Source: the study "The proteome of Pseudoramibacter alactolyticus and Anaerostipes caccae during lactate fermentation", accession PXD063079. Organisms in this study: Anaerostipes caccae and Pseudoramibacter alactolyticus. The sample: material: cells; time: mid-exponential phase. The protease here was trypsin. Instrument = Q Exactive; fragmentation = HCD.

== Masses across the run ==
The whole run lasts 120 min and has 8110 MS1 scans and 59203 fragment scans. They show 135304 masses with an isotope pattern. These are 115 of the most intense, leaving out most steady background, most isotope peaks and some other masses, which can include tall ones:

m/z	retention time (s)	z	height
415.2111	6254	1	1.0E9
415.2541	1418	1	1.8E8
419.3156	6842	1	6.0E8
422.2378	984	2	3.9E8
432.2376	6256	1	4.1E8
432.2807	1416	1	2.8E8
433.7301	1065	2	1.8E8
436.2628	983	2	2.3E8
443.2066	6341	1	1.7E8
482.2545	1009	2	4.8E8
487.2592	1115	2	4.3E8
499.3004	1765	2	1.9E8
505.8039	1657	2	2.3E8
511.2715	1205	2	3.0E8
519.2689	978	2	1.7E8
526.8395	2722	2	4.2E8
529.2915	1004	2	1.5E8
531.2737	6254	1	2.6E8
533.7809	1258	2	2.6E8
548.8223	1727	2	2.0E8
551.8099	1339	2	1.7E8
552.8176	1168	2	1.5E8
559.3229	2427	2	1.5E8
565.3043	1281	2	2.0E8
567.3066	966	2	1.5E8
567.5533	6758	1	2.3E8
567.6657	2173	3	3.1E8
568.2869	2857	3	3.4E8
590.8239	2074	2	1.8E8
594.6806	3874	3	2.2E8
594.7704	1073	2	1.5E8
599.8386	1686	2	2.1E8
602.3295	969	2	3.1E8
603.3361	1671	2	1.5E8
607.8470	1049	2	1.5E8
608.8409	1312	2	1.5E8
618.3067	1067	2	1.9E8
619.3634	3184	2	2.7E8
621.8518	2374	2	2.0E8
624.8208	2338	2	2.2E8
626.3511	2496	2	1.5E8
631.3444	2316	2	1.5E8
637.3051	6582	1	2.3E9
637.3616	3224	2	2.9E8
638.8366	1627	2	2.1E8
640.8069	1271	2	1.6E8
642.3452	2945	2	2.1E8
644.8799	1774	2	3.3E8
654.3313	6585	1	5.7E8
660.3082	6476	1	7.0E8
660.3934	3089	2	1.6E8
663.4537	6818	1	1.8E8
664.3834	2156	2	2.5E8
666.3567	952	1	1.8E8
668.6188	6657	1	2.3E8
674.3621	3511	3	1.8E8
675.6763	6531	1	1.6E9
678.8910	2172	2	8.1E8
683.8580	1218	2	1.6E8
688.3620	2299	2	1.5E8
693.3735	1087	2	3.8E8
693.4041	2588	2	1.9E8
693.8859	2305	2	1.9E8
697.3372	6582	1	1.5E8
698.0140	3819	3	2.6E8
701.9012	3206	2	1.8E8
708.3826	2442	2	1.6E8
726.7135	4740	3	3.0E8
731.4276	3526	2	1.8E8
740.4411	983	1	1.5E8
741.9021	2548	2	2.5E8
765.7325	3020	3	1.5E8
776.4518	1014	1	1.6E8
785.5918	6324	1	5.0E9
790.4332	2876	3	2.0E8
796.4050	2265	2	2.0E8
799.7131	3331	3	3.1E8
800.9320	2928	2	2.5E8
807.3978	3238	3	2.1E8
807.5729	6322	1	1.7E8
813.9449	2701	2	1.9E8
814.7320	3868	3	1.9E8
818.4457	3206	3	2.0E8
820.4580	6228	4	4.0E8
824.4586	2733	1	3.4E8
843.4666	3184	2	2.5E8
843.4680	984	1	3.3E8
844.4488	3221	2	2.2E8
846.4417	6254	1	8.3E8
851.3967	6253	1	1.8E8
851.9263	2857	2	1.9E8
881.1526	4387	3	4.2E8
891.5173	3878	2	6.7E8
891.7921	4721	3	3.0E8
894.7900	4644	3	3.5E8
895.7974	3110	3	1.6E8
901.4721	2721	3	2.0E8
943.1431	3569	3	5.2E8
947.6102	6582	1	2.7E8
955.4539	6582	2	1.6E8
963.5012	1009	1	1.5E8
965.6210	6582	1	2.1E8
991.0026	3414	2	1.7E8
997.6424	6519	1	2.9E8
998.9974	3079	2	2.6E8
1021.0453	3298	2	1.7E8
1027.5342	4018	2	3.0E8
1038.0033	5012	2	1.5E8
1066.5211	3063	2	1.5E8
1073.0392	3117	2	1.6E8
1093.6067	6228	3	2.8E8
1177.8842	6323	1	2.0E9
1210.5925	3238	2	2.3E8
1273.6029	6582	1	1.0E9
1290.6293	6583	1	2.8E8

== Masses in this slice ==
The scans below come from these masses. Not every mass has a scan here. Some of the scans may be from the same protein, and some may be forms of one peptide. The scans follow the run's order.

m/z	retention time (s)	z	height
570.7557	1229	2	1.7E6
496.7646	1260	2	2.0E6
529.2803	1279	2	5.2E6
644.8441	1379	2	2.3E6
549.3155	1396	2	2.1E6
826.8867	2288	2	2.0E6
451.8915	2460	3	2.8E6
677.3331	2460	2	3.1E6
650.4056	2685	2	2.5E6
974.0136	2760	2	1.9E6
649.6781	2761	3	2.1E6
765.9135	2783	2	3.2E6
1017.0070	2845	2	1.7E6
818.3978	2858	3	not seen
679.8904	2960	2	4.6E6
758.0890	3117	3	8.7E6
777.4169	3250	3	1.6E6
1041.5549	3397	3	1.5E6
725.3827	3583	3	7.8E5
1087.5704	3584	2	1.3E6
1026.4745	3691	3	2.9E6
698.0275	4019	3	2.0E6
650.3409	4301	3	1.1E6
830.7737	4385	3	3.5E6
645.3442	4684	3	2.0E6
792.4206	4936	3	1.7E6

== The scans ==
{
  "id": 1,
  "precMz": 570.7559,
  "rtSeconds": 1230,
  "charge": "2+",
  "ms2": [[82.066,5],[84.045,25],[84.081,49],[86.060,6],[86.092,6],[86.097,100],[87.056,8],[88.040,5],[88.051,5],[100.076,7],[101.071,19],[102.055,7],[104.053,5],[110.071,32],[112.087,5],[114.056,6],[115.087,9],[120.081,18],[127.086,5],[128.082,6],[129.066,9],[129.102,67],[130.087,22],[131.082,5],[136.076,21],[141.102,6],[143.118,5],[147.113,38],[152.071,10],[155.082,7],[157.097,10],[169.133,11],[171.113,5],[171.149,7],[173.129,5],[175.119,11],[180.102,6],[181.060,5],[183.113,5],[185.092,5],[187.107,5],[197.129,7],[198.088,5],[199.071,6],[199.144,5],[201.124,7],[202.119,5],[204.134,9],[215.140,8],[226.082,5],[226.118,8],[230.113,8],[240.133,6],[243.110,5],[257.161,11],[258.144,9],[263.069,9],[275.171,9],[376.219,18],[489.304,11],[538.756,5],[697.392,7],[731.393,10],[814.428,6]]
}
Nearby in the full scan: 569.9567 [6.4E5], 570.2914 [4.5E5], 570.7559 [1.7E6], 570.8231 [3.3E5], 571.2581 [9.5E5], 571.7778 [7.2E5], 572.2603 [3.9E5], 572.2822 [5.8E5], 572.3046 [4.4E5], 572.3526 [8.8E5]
Fragment ions: 147.113 (y1), 275.171 (y2), 376.219 (y3), 489.304 (y4), 263.069 (b2), 129.102 (y1-H2O), 130.087 (y1-NH3), 257.161 (y2-H2O), 258.144 (y2-NH3), 199.071 (b2-CH4SO), 538.756 (precursor-CH4SO++), 84.045 (imm Q-NH3), 84.081 (imm K-NH3), 86.097 (imm L/I), 87.056 (imm N), 88.040 (imm D), 101.071 (imm Q), 104.053 (imm M)
Match: M[Oxidation]DM[Oxidation]NQLTQK 0.99
Protein: Chaperone protein ClpB (clpB, E6MFS1)

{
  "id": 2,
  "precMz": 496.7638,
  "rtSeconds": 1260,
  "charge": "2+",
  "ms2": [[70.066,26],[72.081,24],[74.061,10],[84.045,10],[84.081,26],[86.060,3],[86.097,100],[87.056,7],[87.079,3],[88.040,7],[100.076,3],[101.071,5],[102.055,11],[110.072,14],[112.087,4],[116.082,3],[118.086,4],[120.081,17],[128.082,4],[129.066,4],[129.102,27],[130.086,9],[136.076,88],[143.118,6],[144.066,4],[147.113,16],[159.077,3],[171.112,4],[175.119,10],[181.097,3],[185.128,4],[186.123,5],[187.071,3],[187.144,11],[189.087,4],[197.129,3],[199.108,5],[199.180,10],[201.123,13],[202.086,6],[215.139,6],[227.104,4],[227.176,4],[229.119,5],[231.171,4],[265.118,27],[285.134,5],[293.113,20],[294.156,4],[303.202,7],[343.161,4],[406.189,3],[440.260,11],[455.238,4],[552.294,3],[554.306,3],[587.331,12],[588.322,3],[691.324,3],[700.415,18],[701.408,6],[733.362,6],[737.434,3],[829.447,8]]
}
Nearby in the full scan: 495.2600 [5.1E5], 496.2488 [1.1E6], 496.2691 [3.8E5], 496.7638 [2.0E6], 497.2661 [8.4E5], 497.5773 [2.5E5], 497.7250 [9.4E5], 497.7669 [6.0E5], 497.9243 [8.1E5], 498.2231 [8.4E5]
Fragment ions: 147.113 (y1), 303.202 (y3), 440.260 (y4), 587.331 (y5), 700.415 (y6), 293.113 (b2), 129.102 (y1-H2O), 130.086 (y1-NH3), 265.118 (a2), 285.134 (internal-FH), 294.156 (internal-HGV), 455.238 (internal-IFHG), 72.081 (imm V), 84.045 (imm E-H2O), 84.081 (imm K-NH3), 86.097 (imm L/I), 102.055 (imm E), 110.072 (imm H), 120.081 (imm F), 136.076 (imm Y)
Match: YEIFHGVK 0.99
Protein: Chaperone protein ClpB (clpB, E6MFS1)

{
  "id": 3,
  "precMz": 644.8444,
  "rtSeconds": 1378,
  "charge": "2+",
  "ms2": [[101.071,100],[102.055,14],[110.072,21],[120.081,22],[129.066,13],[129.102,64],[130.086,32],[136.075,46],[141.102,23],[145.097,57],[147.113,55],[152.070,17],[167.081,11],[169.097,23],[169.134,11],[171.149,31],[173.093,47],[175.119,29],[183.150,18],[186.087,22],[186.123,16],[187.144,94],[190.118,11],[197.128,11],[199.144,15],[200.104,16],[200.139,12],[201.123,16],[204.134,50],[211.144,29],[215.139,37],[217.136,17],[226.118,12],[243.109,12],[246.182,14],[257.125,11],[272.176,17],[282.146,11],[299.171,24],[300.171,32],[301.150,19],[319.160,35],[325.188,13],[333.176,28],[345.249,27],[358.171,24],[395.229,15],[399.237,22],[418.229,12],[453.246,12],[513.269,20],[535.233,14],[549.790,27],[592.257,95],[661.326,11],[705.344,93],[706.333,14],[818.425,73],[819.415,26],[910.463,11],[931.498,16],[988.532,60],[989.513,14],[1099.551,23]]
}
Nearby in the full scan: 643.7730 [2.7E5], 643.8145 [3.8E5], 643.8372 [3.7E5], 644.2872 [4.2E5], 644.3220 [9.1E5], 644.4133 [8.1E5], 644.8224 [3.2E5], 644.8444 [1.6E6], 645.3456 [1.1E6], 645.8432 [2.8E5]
Fragment ions: 147.113 (y1), 333.176 (y3), 535.233 (y5), 592.257 (y6), 705.344 (y7), 818.425 (y8), 988.532 (y10), 173.093 (b2), 301.150 (b3), 358.171 (b4), 129.102 (y1-H2O), 130.086 (y1-NH3), 1099.551 (y11-NH3), 549.790 (y11-H2O++), 453.246 (b5-H2O), 145.097 (a2), 257.125 (internal-AQG), 299.171 (internal-QGL), 101.071 (imm Q), 102.055 (imm E)
Match: TAQGLILGSDGEK 0.98
Protein: Leucine--tRNA ligase (leuS, E6MFM6)

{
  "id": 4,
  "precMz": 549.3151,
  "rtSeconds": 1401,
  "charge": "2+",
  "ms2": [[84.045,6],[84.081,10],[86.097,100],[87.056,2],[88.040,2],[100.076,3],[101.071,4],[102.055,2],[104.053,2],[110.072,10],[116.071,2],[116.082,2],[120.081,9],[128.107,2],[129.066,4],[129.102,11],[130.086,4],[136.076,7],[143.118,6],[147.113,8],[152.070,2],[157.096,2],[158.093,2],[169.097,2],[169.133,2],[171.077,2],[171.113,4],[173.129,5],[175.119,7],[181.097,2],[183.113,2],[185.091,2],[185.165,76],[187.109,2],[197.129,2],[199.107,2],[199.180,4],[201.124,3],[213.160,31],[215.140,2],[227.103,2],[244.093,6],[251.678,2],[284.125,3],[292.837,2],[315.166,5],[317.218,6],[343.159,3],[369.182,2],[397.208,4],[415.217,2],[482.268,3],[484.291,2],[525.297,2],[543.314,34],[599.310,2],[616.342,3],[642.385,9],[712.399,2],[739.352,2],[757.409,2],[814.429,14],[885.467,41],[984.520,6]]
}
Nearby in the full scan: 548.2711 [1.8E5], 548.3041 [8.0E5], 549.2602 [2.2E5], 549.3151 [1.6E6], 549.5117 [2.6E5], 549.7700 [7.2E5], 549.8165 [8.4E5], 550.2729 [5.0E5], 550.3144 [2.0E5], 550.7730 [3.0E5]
Fragment ions: 147.113 (y1), 317.218 (y3), 543.314 (y5), 642.385 (y6), 757.409 (y7), 814.429 (y8), 885.467 (y9), 213.160 (b2), 129.102 (y1-H2O), 130.086 (y1-NH3), 525.297 (y5-H2O), 185.165 (a2), 101.071 (internal-AG-CO), 129.066 (internal-AG), 143.118 (internal-VA-CO), 169.133 (internal-VP-CO), 171.113 (internal-VA), 197.129 (internal-VP), 199.107 (internal-PE-CO), 227.103 (internal-PE), 244.093 (internal-AGD), 284.125 (internal-PEG), 343.159 (internal-VAGD), 397.208 (internal-PEGL), 84.045 (imm E-H2O), 84.081 (imm K-NH3), 86.097 (imm L/I), 88.040 (imm D), 102.055 (imm E)
Match: IVAGDVPEGLK 0.99
Protein: Chaperone protein ClpB (clpB, E6MFS1)

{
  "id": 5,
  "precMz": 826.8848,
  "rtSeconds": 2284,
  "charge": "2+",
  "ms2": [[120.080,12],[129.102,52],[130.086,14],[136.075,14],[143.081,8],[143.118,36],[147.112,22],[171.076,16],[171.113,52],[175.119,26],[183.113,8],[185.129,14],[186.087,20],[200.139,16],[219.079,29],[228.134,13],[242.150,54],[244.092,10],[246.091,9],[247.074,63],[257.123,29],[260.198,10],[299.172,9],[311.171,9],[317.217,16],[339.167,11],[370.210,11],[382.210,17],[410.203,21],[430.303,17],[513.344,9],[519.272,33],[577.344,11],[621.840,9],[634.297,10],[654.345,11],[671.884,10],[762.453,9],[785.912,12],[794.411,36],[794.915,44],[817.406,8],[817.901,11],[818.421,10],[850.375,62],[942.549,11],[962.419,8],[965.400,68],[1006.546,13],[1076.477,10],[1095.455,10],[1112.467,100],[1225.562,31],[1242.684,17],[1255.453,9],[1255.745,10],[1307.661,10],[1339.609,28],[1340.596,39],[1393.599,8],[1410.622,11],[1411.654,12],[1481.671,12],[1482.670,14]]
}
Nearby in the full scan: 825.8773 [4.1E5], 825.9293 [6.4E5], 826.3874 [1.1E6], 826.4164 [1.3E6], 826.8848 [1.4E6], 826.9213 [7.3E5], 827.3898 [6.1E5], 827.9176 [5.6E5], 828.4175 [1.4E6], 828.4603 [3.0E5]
Fragment ions: 175.119 (y1), 519.272 (y4), 634.297 (y5), 850.375 (y7), 965.400 (y8), 1112.467 (y9), 1225.562 (y10), 1339.609 (y11), 1410.622 (y12), 1481.671 (y13), 171.113 (b2), 242.150 (b3), 1393.599 (y12-NH3), 410.203 (b5-NH3), 143.118 (a2), 143.081 (internal-AA), 186.087 (internal-AN), 200.139 (internal-NL-CO), 228.134 (internal-NL), 246.091 (internal-NM), 257.123 (internal-AAN), 299.172 (internal-ANL), 370.210 (internal-AANL), 120.080 (imm F), 1482.670 (y13 isotope)
Match: AVAANLFDSEDNMVR with an M+1 precursor 0.50 or AVAAN[Deamidated]LFDSEDNMVR 0.40
Protein: Chaperone protein ClpB (clpB, E6MFS1)

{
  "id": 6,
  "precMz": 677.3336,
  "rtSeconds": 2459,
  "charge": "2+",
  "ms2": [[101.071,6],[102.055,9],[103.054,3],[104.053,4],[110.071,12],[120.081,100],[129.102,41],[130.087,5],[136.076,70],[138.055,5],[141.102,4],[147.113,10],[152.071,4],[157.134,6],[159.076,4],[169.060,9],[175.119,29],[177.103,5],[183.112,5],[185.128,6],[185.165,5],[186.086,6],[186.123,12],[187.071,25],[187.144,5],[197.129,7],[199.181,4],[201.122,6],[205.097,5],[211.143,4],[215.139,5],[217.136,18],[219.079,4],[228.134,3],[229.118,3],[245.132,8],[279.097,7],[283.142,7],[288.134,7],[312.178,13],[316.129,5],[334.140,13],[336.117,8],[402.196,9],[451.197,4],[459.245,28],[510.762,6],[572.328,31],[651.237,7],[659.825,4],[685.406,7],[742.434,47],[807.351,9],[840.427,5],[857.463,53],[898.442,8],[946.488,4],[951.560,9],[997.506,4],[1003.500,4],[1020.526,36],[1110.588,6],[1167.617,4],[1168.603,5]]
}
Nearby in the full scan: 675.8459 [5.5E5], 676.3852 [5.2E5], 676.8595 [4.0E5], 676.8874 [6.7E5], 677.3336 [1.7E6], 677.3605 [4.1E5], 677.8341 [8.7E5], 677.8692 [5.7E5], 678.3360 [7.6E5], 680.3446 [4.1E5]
Fragment ions: 175.119 (y1), 312.178 (y2), 459.245 (y3), 572.328 (y4), 685.406 (y5), 742.434 (y6), 857.463 (y7), 1020.526 (y8), 510.762 (y8++), 187.071 (b2), 334.140 (b3), 840.427 (y7-NH3), 1003.500 (y8-NH3), 169.060 (b2-H2O), 316.129 (b3-H2O), 651.237 (b6-H2O), 102.055 (a1), 159.076 (a2), 177.103 (internal-GF-CO), 205.097 (internal-GF), 279.097 (internal-YD), 336.117 (internal-YDG), 110.071 (imm H), 120.081 (imm F), 136.076 (imm Y)
Match: EGFYDGLIFHR 0.99
Protein: Peptidyl-prolyl cis-trans isomerase (HMP0721_0451, E6MEL8)

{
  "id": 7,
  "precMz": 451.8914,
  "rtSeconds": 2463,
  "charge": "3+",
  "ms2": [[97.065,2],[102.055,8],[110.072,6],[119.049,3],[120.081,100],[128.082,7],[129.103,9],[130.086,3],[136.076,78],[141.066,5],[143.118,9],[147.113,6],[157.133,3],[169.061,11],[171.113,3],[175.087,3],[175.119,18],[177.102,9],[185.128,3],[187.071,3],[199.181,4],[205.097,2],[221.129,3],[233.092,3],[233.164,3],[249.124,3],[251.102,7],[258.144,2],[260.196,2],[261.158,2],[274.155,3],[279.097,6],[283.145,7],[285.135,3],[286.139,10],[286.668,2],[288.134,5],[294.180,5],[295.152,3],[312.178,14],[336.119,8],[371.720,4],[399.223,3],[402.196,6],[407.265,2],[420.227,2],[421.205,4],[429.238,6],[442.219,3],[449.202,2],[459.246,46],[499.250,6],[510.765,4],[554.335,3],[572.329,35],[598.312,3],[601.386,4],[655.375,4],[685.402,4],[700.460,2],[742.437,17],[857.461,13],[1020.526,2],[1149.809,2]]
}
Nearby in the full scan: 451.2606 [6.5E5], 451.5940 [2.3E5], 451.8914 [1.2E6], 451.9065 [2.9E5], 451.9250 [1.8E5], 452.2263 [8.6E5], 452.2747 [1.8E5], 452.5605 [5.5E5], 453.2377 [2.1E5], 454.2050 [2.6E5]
Same neutral mass as scan 6, in a different charge state and at about the same time. The peaks in common include that scan's y1, y2, y3, y4, y6, y7, y8 and y8++.
Fragment ions: 175.119 (y1), 312.178 (y2), 459.246 (y3), 572.329 (y4), 286.668 (y4++), 742.437 (y6), 371.720 (y6++), 857.461 (y7), 429.238 (y7++), 1020.526 (y8), 510.765 (y8++), 187.071 (b2), 295.152 (y2-NH3), 442.219 (y3-NH3), 420.227 (y7-H2O++), 169.061 (b2-H2O), 102.055 (a1), 143.118 (internal-GL-CO), 171.113 (internal-GL), 177.102 (internal-GF-CO), 205.097 (internal-GF), 233.164 (internal-IF-CO), 251.102 (internal-YD-CO), 261.158 (internal-IF), 279.097 (internal-YD), 285.135 (internal-FH), 286.139 (internal-DGL), 336.119 (internal-YDG), 399.223 (internal-DGLI), 449.202 (internal-YDGL), 110.072 (imm H), 120.081 (imm F), 136.076 (imm Y)
Match: EGFYDGLIFHR 0.99
Protein: Peptidyl-prolyl cis-trans isomerase (HMP0721_0451, E6MEL8)

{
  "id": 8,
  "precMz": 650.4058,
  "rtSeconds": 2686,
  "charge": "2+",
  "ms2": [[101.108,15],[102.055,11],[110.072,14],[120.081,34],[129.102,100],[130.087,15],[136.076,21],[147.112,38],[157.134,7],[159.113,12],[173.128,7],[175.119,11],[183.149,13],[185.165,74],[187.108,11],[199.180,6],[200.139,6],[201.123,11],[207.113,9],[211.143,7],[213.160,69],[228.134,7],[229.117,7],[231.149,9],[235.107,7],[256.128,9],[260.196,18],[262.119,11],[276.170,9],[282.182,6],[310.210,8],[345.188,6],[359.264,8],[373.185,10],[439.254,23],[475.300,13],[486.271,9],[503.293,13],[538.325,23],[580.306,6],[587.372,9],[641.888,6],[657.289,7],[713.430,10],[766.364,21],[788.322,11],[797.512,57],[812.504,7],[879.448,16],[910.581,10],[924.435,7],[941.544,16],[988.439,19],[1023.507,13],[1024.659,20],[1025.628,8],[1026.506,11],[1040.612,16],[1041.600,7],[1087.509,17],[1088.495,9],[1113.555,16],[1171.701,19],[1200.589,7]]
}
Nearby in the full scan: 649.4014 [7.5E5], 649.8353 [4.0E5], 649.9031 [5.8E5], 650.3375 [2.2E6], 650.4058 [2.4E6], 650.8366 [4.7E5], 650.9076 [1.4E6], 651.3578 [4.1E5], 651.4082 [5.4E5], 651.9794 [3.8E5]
Fragment ions: 147.112 (y1), 260.196 (y2), 359.264 (y3), 587.372 (y5), 797.512 (y7), 910.581 (y8), 1171.701 (y10), 276.170 (b2), 503.293 (b4), 713.430 (b6), 812.504 (b7), 941.544 (b8), 1040.612 (b9), 129.102 (y1-H2O), 130.087 (y1-NH3), 373.185 (b3-NH3), 486.271 (b4-NH3), 101.108 (a1), 475.300 (a4), 641.888 (precursor-NH3++), 310.210 (internal-PIV), 439.254 (internal-PIVE), 538.325 (internal-PIVEV), 102.055 (imm E), 120.081 (imm F)
Match: KFNLPIVEVIK 0.99
Protein: Leucine--tRNA ligase (leuS, E6MFM6)

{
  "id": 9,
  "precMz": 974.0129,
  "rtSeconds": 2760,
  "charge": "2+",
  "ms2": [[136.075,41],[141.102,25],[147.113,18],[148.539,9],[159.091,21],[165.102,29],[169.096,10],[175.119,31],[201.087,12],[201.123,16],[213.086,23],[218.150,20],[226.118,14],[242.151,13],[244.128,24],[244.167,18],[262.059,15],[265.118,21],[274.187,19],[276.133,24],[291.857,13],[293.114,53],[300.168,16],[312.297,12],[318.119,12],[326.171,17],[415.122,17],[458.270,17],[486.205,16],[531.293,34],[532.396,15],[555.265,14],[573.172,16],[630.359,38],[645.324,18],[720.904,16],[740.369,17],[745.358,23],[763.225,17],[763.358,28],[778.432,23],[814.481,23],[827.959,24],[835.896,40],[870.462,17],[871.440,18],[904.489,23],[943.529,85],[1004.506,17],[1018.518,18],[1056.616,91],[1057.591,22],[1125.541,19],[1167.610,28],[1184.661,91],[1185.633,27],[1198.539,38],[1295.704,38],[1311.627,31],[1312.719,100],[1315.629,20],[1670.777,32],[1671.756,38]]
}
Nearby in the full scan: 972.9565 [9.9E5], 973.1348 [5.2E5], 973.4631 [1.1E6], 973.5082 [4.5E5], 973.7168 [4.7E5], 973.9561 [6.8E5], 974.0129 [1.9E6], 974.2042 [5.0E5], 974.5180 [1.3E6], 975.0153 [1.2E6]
Fragment ions: 175.119 (y1), 274.187 (y2), 531.293 (y4), 630.359 (y5), 814.481 (y7), 943.529 (y8), 1056.616 (y9), 1184.661 (y10), 1312.719 (y11), 720.904 (y12++), 778.432 (y13++), 827.959 (y14++), 293.114 (b2), 763.358 (b6), 1004.506 (b8), 1295.704 (y11-NH3), 745.358 (b6-H2O), 265.118 (a2), 201.087 (internal-EA), 242.151 (internal-QI), 244.128 (internal-DK), 136.075 (imm Y)
Match: YEVDKQQIEAIVQEVR 0.99
Protein: Chaperone protein ClpB (clpB, E6MFS1)

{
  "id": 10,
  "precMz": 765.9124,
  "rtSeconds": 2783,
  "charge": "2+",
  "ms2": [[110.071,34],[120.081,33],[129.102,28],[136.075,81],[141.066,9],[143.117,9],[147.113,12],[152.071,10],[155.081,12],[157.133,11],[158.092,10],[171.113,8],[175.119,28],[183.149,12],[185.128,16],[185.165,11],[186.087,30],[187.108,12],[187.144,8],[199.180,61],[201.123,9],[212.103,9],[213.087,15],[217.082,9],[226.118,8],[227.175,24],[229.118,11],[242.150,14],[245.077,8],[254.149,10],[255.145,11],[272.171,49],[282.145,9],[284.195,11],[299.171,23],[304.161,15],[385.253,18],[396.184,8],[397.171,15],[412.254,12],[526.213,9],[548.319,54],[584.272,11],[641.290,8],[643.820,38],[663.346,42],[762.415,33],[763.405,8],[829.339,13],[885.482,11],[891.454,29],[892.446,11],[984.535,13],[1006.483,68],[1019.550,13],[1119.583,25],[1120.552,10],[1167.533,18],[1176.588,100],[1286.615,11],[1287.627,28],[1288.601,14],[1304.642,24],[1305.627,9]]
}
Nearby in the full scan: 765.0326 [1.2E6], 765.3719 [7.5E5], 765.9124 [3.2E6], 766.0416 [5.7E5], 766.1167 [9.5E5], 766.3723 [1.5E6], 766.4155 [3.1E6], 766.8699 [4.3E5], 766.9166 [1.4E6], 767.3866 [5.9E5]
Fragment ions: 175.119 (y1), 272.171 (y2), 385.253 (y3), 548.319 (y4), 663.346 (y5), 762.415 (y6), 891.454 (y7), 1006.483 (y8), 1176.588 (y10), 1304.642 (y11), 227.175 (b2), 412.254 (b4), 158.092 (y1-NH3), 255.145 (y2-NH3), 1287.627 (y11-NH3), 643.820 (y11-H2O++), 199.180 (a2), 143.117 (internal-GL-CO), 171.113 (internal-GL), 186.087 (internal-QG), 201.123 (internal-LD-CO), 217.082 (internal-DE-CO), 229.118 (internal-LD), 242.150 (internal-LQ), 245.077 (internal-DE), 299.171 (internal-LQG), 136.075 (imm Y)
Match: LLQGLDEVDYLPR 0.99
Protein: Leucine--tRNA ligase (leuS, E6MFM6)

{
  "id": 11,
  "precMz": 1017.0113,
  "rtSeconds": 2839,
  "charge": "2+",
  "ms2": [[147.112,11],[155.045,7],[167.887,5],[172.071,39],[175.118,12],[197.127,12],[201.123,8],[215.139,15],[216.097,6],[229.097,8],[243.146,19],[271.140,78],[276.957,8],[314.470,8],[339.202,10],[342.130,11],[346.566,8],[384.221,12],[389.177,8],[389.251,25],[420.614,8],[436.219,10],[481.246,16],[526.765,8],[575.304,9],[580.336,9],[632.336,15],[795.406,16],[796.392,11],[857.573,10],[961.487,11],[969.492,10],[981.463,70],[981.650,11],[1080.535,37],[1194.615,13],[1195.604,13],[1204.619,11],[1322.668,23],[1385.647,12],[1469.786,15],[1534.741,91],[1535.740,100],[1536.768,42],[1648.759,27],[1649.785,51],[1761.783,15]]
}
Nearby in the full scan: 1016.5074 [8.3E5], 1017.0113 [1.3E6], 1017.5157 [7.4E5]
Fragment ions: 175.118 (y1), 389.251 (y3), 632.336 (y6), 795.406 (y7), 172.071 (b2), 271.140 (b3), 1204.619 (y11-NH3), 155.045 (b2-NH3), 243.146 (a3)
Match: GNVVNPNDIIAEYGADTLR with an M+2 precursor 0.60 or GNVVN[Deamidated]PNDIIAEYGADTLR with an M+1 precursor 0.15 or GNVVNPN[Deamidated]DIIAEYGADTLR with an M+1 precursor 0.10 or another sequence or form 0.15
Protein: Leucine--tRNA ligase (leuS, E6MFM6)

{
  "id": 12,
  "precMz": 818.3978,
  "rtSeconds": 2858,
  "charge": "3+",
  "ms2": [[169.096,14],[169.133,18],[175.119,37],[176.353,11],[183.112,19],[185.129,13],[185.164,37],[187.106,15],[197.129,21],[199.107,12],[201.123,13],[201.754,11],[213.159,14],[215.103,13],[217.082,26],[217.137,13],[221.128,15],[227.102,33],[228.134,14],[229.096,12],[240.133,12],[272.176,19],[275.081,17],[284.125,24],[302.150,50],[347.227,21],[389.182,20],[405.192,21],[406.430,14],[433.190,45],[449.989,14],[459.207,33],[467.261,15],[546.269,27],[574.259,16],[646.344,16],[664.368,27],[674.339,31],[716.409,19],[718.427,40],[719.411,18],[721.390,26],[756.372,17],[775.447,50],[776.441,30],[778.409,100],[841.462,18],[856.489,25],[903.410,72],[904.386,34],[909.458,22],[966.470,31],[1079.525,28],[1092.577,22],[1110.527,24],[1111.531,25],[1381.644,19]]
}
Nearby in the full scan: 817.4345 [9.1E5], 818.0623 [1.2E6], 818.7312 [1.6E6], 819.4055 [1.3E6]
Fragment ions: 347.227 (y3), 664.368 (y6), 721.390 (y7), 778.409 (y8), 909.458 (y9), 966.470 (y10), 1110.527 (y12), 213.159 (b2), 1381.644 (b14-NH3), 185.164 (a2), 284.125 (internal-PEG), 302.150 (internal-PGF), 433.190 (internal-PGFM), 1111.531 (y12 isotope)
Match: VIPGFMIQGGDPEGSGMGGPGYSIK with an M+2 precursor 0.90
Protein: Peptidyl-prolyl cis-trans isomerase (HMP0721_0451, E6MEL8)

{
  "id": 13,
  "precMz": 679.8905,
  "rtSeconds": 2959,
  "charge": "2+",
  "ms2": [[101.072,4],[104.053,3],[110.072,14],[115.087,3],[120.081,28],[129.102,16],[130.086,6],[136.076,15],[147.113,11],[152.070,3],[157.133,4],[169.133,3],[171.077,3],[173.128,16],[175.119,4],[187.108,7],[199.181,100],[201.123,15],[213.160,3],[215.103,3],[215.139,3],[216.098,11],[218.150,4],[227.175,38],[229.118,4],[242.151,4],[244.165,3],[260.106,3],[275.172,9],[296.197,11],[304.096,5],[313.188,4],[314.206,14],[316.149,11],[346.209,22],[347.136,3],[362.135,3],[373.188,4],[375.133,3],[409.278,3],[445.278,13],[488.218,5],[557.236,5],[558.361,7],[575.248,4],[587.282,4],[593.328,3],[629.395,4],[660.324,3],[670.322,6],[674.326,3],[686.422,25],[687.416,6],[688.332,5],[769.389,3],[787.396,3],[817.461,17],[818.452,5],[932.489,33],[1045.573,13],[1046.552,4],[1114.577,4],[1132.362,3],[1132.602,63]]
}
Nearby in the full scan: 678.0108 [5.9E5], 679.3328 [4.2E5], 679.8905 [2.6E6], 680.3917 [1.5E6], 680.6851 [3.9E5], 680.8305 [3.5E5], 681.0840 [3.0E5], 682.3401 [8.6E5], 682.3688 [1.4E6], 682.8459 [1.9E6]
Fragment ions: 147.113 (y1), 218.150 (y2), 275.172 (y3), 346.209 (y4), 445.278 (y5), 558.361 (y6), 629.395 (y7), 686.422 (y8), 817.461 (y9), 932.489 (y10), 1045.573 (y11), 1132.602 (y12), 227.175 (b2), 314.206 (b3), 129.102 (y1-H2O), 130.086 (y1-NH3), 201.123 (y2-NH3), 296.197 (b3-H2O), 409.278 (b4-H2O), 199.181 (a2), 213.160 (internal-LV), 229.118 (internal-LD), 242.151 (internal-GAL), 260.106 (internal-MGA), 304.096 (internal-DMG), 316.149 (internal-SLD), 373.188 (internal-MGAL), 375.133 (internal-DMGA), 104.053 (imm M)
Match: IISLDMGALVAGAK 0.99
Protein: Chaperone protein ClpB (clpB, E6MFS1)

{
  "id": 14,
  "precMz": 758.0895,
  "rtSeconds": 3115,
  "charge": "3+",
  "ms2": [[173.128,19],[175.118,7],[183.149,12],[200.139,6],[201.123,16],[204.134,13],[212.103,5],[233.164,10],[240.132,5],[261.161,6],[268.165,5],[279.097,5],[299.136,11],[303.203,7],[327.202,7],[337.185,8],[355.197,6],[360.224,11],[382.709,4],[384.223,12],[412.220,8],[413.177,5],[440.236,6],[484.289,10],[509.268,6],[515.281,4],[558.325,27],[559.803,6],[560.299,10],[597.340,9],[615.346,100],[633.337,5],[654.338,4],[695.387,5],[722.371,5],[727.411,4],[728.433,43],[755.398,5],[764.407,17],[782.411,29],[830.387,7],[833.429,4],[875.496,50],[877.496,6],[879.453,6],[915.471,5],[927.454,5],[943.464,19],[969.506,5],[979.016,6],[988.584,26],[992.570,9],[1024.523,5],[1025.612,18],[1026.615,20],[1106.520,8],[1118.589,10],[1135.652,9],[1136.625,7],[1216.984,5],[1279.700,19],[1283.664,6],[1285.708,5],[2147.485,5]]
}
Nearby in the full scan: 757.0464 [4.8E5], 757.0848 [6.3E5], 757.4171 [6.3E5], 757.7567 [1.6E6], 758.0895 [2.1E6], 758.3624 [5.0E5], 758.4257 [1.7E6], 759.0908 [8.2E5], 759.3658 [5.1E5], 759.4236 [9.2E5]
Fragment ions: 204.134 (y2), 303.203 (y3), 360.224 (y4), 558.325 (y6), 615.346 (y7), 728.433 (y8), 875.496 (y9), 988.584 (y10), 1135.652 (y11), 1279.700 (y13), 484.289 (b5), 695.387 (b7), 782.411 (b8), 879.453 (b9), 440.236 (b9++), 992.570 (b10), 1136.625 (b12), 1283.664 (b13), 597.340 (y7-H2O), 764.407 (b8-H2O), 382.709 (b8-H2O++), 1118.589 (b12-H2O), 559.803 (b12-H2O++), 560.299 (b12-NH3++), 633.337 (b13-H2O++), 212.103 (internal-NP), 233.164 (internal-FL-CO), 261.161 (internal-FL), 268.165 (internal-PIG), 299.136 (internal-PNS), 355.197 (internal-SPIG), 412.220 (internal-NSPI), 413.177 (internal-NPNS), 509.268 (internal-PNSPI)
Match: AGIKNPNSPIGSFLFLGPTGVGK with an M+1 precursor 0.99
Protein: Chaperone protein ClpB (clpB, E6MFS1)

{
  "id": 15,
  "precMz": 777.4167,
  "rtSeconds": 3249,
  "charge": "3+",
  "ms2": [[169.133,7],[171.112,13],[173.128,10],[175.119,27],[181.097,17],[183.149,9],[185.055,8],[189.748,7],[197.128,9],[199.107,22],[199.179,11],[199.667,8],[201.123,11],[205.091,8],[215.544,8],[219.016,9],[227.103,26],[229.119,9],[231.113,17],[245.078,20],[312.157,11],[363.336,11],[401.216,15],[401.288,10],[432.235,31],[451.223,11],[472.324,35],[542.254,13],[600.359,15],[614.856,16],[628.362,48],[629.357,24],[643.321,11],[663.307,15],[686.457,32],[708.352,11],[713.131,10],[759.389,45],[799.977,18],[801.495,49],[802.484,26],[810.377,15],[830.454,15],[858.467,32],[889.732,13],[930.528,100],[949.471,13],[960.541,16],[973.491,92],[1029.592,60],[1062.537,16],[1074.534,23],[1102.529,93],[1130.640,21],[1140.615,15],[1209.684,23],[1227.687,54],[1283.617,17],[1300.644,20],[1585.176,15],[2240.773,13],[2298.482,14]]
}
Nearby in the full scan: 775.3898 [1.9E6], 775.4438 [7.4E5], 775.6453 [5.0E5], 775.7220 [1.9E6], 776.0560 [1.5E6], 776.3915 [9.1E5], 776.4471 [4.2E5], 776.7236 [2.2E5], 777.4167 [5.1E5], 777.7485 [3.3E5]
Fragment ions: 175.119 (y1), 401.288 (y3), 472.324 (y4), 686.457 (y6), 801.495 (y7), 930.528 (y8), 1029.592 (y9), 1130.640 (y10), 1227.687 (y11), 432.235 (b3), 628.362 (b5), 759.389 (b6), 858.467 (b7), 973.491 (b8), 1102.529 (b9), 1300.644 (b11), 1209.684 (y11-H2O), 1283.617 (b11-NH3), 600.359 (a5), 1074.534 (a9), 169.133 (internal-PV-CO), 171.112 (internal-PT-CO), 173.128 (internal-TV-CO), 181.097 (internal-PT-H2O), 197.128 (internal-PV), 199.107 (internal-PT), 201.123 (internal-TV), 227.103 (internal-EP), 229.119 (internal-VE), 245.078 (internal-DE)
Match: RFQPVMVDEPTVEDTIAILR with an M+1 precursor 0.99
Protein: Chaperone protein ClpB (clpB, E6MFS1)

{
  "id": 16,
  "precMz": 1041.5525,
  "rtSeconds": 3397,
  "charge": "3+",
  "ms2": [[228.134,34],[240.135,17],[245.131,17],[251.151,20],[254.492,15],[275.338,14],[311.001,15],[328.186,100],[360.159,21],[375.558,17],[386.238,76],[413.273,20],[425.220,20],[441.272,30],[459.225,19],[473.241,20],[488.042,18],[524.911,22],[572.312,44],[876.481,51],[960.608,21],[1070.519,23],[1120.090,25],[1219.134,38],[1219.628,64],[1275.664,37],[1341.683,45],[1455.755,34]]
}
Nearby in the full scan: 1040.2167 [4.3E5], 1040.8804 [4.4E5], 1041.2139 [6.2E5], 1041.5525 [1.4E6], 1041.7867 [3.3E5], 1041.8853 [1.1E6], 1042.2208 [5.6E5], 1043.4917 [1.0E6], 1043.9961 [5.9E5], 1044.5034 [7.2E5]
Fragment ions: 386.238 (y4), 876.481 (y8), 1219.134 (y21++), 1275.664 (y22++), 328.186 (b3), 441.272 (b4), 572.312 (b5), 413.273 (a4), 228.134 (internal-QV), 240.135 (internal-PAA), 245.131 (internal-LM), 251.151 (internal-LH), 360.159 (internal-DLM), 459.225 (internal-VDLM), 473.241 (internal-DLML), 1219.628 (y21++ isotope)
Match: IVDLMLAQVQNRLDEQELHFELTPAAK with an M+1 precursor 0.50 or IVDLMLAQVQN[Deamidated]RLDEQELHFELTPAAK 0.05 or another sequence or form 0.45
Protein: Chaperone protein ClpB (clpB, E6MFS1), if the peptide is right

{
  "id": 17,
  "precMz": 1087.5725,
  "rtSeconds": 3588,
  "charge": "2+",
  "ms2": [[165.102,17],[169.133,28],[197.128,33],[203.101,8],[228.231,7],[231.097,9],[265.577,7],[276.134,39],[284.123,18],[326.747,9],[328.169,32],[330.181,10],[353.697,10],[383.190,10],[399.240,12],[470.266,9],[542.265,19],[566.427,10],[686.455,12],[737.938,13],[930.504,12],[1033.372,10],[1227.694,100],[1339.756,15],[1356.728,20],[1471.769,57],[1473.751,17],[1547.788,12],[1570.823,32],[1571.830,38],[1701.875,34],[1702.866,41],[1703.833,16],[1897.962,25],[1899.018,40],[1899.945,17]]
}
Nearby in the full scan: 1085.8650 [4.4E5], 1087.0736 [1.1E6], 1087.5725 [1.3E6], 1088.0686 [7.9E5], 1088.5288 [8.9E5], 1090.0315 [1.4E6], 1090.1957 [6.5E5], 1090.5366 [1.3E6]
Fragment ions: 686.455 (y6), 1227.694 (y11), 1356.728 (y12), 1471.769 (y13), 1570.823 (y14), 1701.875 (y15), 1897.962 (y17), 276.134 (b2), 169.133 (internal-PV-CO), 197.128 (internal-PV), 328.169 (internal-PVM), 542.265 (internal-PVMVD), 1571.830 (y14 isotope), 1702.866 (y15 isotope)
Match: FQPVMVDEPTVEDTIAILR with an M+1 precursor 0.90
Protein: Chaperone protein ClpB (clpB, E6MFS1)

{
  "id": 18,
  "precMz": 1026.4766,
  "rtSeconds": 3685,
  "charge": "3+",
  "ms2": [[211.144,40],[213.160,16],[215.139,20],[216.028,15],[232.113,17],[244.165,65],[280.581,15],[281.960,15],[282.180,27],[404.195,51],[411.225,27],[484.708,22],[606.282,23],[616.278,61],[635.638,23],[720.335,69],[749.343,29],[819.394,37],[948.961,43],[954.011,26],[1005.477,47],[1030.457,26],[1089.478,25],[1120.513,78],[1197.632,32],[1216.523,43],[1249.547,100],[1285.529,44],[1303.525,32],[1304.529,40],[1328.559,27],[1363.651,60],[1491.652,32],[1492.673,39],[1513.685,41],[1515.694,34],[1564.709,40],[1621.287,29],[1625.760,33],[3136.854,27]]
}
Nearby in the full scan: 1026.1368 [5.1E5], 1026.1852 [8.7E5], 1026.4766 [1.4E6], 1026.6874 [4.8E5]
Fragment ions: 244.165 (y2), 404.195 (y3), 606.282 (y5), 720.335 (y6), 819.394 (y7), 1005.477 (y8), 1120.513 (y9), 1249.547 (y10), 1491.652 (y12), 616.278 (b5), 1030.457 (b9), 1216.523 (b11), 1303.525 (b12), 1513.685 (b14), 1285.529 (b12-H2O), 211.144 (internal-PL), 282.180 (internal-PLA), 411.225 (internal-PLAE), 1304.529 (b12 isotope)
Match: VSHYEPTDTGESPLAEIEDWVNTTC[Carbamidomethyl]PK with an M+2 precursor 0.99
Protein: Leucine--tRNA ligase (leuS, E6MFM6)

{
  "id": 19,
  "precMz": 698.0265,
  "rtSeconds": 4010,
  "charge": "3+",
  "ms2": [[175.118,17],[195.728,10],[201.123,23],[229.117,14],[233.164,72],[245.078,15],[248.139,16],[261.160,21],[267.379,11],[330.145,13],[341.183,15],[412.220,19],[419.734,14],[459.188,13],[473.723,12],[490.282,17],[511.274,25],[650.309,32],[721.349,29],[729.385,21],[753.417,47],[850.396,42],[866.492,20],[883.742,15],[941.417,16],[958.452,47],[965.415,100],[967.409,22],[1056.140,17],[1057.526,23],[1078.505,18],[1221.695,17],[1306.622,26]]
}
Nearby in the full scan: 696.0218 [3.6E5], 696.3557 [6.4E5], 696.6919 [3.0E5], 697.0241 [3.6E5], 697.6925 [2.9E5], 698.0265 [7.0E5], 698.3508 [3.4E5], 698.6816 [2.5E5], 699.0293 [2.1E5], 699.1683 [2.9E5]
Fragment ions: 175.118 (y1), 490.282 (y4), 650.309 (y5), 721.349 (y6), 850.396 (y7), 965.415 (y8), 1078.505 (y9), 1306.622 (y11), 261.160 (b2), 233.164 (a2), 201.123 (internal-ID-CO), 229.117 (internal-ID), 245.078 (internal-DE), 341.183 (internal-PDK), 412.220 (internal-PDKA)
Match: FLPDKAIDLIDEAC[Carbamidomethyl]AMIR with an M+1 precursor 0.99
Protein: Chaperone protein ClpB (clpB, E6MFS1)

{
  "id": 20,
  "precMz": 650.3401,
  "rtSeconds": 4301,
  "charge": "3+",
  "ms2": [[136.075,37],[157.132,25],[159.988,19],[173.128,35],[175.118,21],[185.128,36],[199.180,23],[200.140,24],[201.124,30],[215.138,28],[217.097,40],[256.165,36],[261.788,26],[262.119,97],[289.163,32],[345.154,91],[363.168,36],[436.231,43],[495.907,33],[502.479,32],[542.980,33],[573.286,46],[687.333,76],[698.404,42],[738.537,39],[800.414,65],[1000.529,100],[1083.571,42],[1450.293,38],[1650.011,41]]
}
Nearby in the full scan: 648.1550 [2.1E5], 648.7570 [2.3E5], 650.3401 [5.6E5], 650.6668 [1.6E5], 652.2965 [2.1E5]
Fragment ions: 175.118 (y1), 289.163 (y2), 436.231 (y3), 573.286 (y4), 687.333 (y5), 800.414 (y6), 1000.529 (y8), 262.119 (b2), 363.168 (b3), 1083.571 (y9-CH4SO), 345.154 (b3-H2O), 157.132 (internal-AI-CO), 173.128 (internal-SL-CO), 185.128 (internal-AI), 201.124 (internal-SL), 256.165 (internal-AIA)
Match: FNTAIAALM[Oxidation]SLLNHFNR 0.99
Protein: Leucine--tRNA ligase (leuS, E6MFM6)

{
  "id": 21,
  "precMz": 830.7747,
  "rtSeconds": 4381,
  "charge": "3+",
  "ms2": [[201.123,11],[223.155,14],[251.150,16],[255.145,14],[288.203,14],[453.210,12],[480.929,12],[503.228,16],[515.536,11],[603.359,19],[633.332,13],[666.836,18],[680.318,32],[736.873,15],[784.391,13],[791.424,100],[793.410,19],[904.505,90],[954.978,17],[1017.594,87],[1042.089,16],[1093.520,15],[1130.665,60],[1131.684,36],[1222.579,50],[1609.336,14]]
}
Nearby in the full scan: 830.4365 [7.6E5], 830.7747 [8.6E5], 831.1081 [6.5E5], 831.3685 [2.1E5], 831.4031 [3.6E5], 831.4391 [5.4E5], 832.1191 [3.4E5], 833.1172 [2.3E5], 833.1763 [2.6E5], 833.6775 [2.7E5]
Fragment ions: 603.359 (y5), 791.424 (y7), 904.505 (y8), 1017.594 (y9), 1130.665 (y10), 503.228 (b4), 1093.520 (b9), 1222.579 (b10), 680.318 (b11++), 736.873 (b12++), 793.410 (b13++), 255.145 (y2-NH3), 784.391 (b13-H2O++), 201.123 (internal-IS), 223.155 (internal-HL-CO), 251.150 (internal-HL), 453.210 (internal-SVEH)
Match: KMQDQYISVEHLLLGMFALPR with an M+1 precursor 0.90
Protein: Chaperone protein ClpB (clpB, E6MFS1)

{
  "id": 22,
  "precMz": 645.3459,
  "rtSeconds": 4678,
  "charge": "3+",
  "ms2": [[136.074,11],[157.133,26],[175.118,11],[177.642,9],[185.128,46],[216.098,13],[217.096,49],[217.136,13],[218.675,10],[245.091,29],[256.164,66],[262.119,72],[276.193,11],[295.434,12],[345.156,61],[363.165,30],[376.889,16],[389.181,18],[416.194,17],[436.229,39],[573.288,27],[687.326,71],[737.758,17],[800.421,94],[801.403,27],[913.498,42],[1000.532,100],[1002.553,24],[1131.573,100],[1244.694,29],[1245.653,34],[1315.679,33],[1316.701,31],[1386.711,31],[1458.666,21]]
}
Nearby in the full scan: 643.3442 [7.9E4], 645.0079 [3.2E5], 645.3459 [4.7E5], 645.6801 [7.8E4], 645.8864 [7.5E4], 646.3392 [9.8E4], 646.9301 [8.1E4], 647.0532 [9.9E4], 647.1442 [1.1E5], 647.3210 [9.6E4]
Fragment ions: 175.118 (y1), 436.229 (y3), 573.288 (y4), 687.326 (y5), 800.421 (y6), 913.498 (y7), 1000.532 (y8), 1131.573 (y9), 1315.679 (y11), 1386.711 (y12), 262.119 (b2), 363.165 (b3), 245.091 (b2-NH3), 345.156 (b3-H2O), 416.194 (b4-H2O), 157.133 (internal-AI-CO), 185.128 (internal-AI), 216.098 (internal-NT), 256.164 (internal-AIA)
Match: FNTAIAALMSLLNHFNR with an M+1 precursor 0.99
Protein: Leucine--tRNA ligase (leuS, E6MFM6)

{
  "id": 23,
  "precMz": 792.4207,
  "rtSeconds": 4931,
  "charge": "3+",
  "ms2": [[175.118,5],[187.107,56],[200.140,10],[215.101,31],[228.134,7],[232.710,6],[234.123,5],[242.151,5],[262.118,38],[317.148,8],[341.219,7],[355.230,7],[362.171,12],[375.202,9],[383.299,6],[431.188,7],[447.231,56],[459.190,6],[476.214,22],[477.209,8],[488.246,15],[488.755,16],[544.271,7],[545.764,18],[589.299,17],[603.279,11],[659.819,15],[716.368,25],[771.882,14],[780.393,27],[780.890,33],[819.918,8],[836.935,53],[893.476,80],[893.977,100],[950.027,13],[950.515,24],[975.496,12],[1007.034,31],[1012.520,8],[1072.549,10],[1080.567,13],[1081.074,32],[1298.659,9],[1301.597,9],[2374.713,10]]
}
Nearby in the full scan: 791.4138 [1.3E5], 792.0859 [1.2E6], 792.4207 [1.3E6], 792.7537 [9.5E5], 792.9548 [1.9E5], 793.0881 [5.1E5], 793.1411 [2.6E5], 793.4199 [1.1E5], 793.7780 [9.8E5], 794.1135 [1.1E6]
Fragment ions: 175.118 (y1), 447.231 (y4), 975.496 (y9), 488.246 (y9++), 545.764 (y10++), 603.279 (y11++), 659.819 (y12++), 716.368 (y13++), 780.393 (y14++), 836.935 (y15++), 893.476 (y16++), 950.027 (y17++), 1007.034 (y18++), 1080.567 (y19++), 215.101 (b2), 362.171 (b3), 476.214 (b4), 589.299 (b5), 1301.597 (y12-NH3), 771.882 (y14-NH3++), 459.190 (b4-NH3), 187.107 (a2), 200.140 (internal-NI-CO), 228.134 (internal-NI), 234.123 (internal-FN-CO), 242.151 (internal-LQ), 262.118 (internal-FN), 341.219 (internal-NIL), 375.202 (internal-FNI), 780.890 (y14++ isotope), 893.977 (y16++ isotope), 1081.074 (y19++ isotope)
Match: DVFNILLQILDDGRVTDSQGR with an M+1 precursor 0.99
Protein: Chaperone protein ClpB (clpB, E6MFS1)

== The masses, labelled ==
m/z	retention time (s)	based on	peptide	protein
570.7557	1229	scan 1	M[Oxidation]DM[Oxidation]NQLTQK	clpB
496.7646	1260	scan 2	YEIFHGVK	clpB
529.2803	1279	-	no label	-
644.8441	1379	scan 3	TAQGLILGSDGEK	leuS
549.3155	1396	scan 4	IVAGDVPEGLK	clpB
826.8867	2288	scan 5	AVAANLFDSEDNMVR with an M+1 precursor (uncertain)	clpB
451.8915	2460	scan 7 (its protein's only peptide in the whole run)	EGFYDGLIFHR	Peptidyl-prolyl cis-trans isomerase (E6MEL8) (rests on one peptide)
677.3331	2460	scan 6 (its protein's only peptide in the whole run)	EGFYDGLIFHR	Peptidyl-prolyl cis-trans isomerase (E6MEL8) (rests on one peptide)
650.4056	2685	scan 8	KFNLPIVEVIK	leuS
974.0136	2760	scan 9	YEVDKQQIEAIVQEVR	clpB
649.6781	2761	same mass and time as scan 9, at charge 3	YEVDKQQIEAIVQEVR	clpB
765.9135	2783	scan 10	LLQGLDEVDYLPR	leuS
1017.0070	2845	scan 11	GNVVNPNDIIAEYGADTLR with an M+2 precursor (uncertain)	leuS
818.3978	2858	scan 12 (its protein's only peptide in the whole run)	VIPGFMIQGGDPEGSGMGGPGYSIK with an M+2 precursor	Peptidyl-prolyl cis-trans isomerase (E6MEL8) (rests on one peptide)
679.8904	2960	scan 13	IISLDMGALVAGAK	clpB
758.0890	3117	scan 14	AGIKNPNSPIGSFLFLGPTGVGK with an M+1 precursor	clpB
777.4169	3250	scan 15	RFQPVMVDEPTVEDTIAILR with an M+1 precursor	clpB
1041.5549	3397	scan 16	IVDLMLAQVQNRLDEQELHFELTPAAK with an M+1 precursor (uncertain)	clpB, if the peptide is right
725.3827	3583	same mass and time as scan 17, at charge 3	FQPVMVDEPTVEDTIAILR with an M+1 precursor	clpB
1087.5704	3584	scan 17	FQPVMVDEPTVEDTIAILR with an M+1 precursor	clpB
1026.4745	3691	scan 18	VSHYEPTDTGESPLAEIEDWVNTTC[Carbamidomethyl]PK with an M+2 precursor	leuS
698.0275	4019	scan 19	FLPDKAIDLIDEAC[Carbamidomethyl]AMIR with an M+1 precursor	clpB
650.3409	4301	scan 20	FNTAIAALM[Oxidation]SLLNHFNR	leuS
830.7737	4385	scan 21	KMQDQYISVEHLLLGMFALPR with an M+1 precursor	clpB
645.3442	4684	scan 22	FNTAIAALMSLLNHFNR with an M+1 precursor	leuS
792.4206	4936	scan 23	DVFNILLQILDDGRVTDSQGR with an M+1 precursor	clpB

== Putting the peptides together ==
- Scans 1, 2, 4, 5, 9, 13, 14, 15, 17, 19, 21 and 23: 12 peptides of Chaperone protein ClpB (clpB, E6MFS1). These scans cover residues 1-9, 103-123, 134-149, 228-238, 242-255, 337-356, 362-369, 390-407, 597-619, 625-639 and 693-713 of its 866 residues. Scan 16 may belong here too.
- Scans 3, 8, 10, 11, 18, 20 and 22: 6 peptides of Leucine--tRNA ligase (leuS, E6MFM6). These scans cover residues 202-214, 354-364, 457-483, 569-581, 587-605 and 672-688 of its 803 residues.
- Scans 6, 7 and 12: 2 peptides of Peptidyl-prolyl cis-trans isomerase (HMP0721_0451, E6MEL8). These scans cover residues 40-75 of its 164 residues.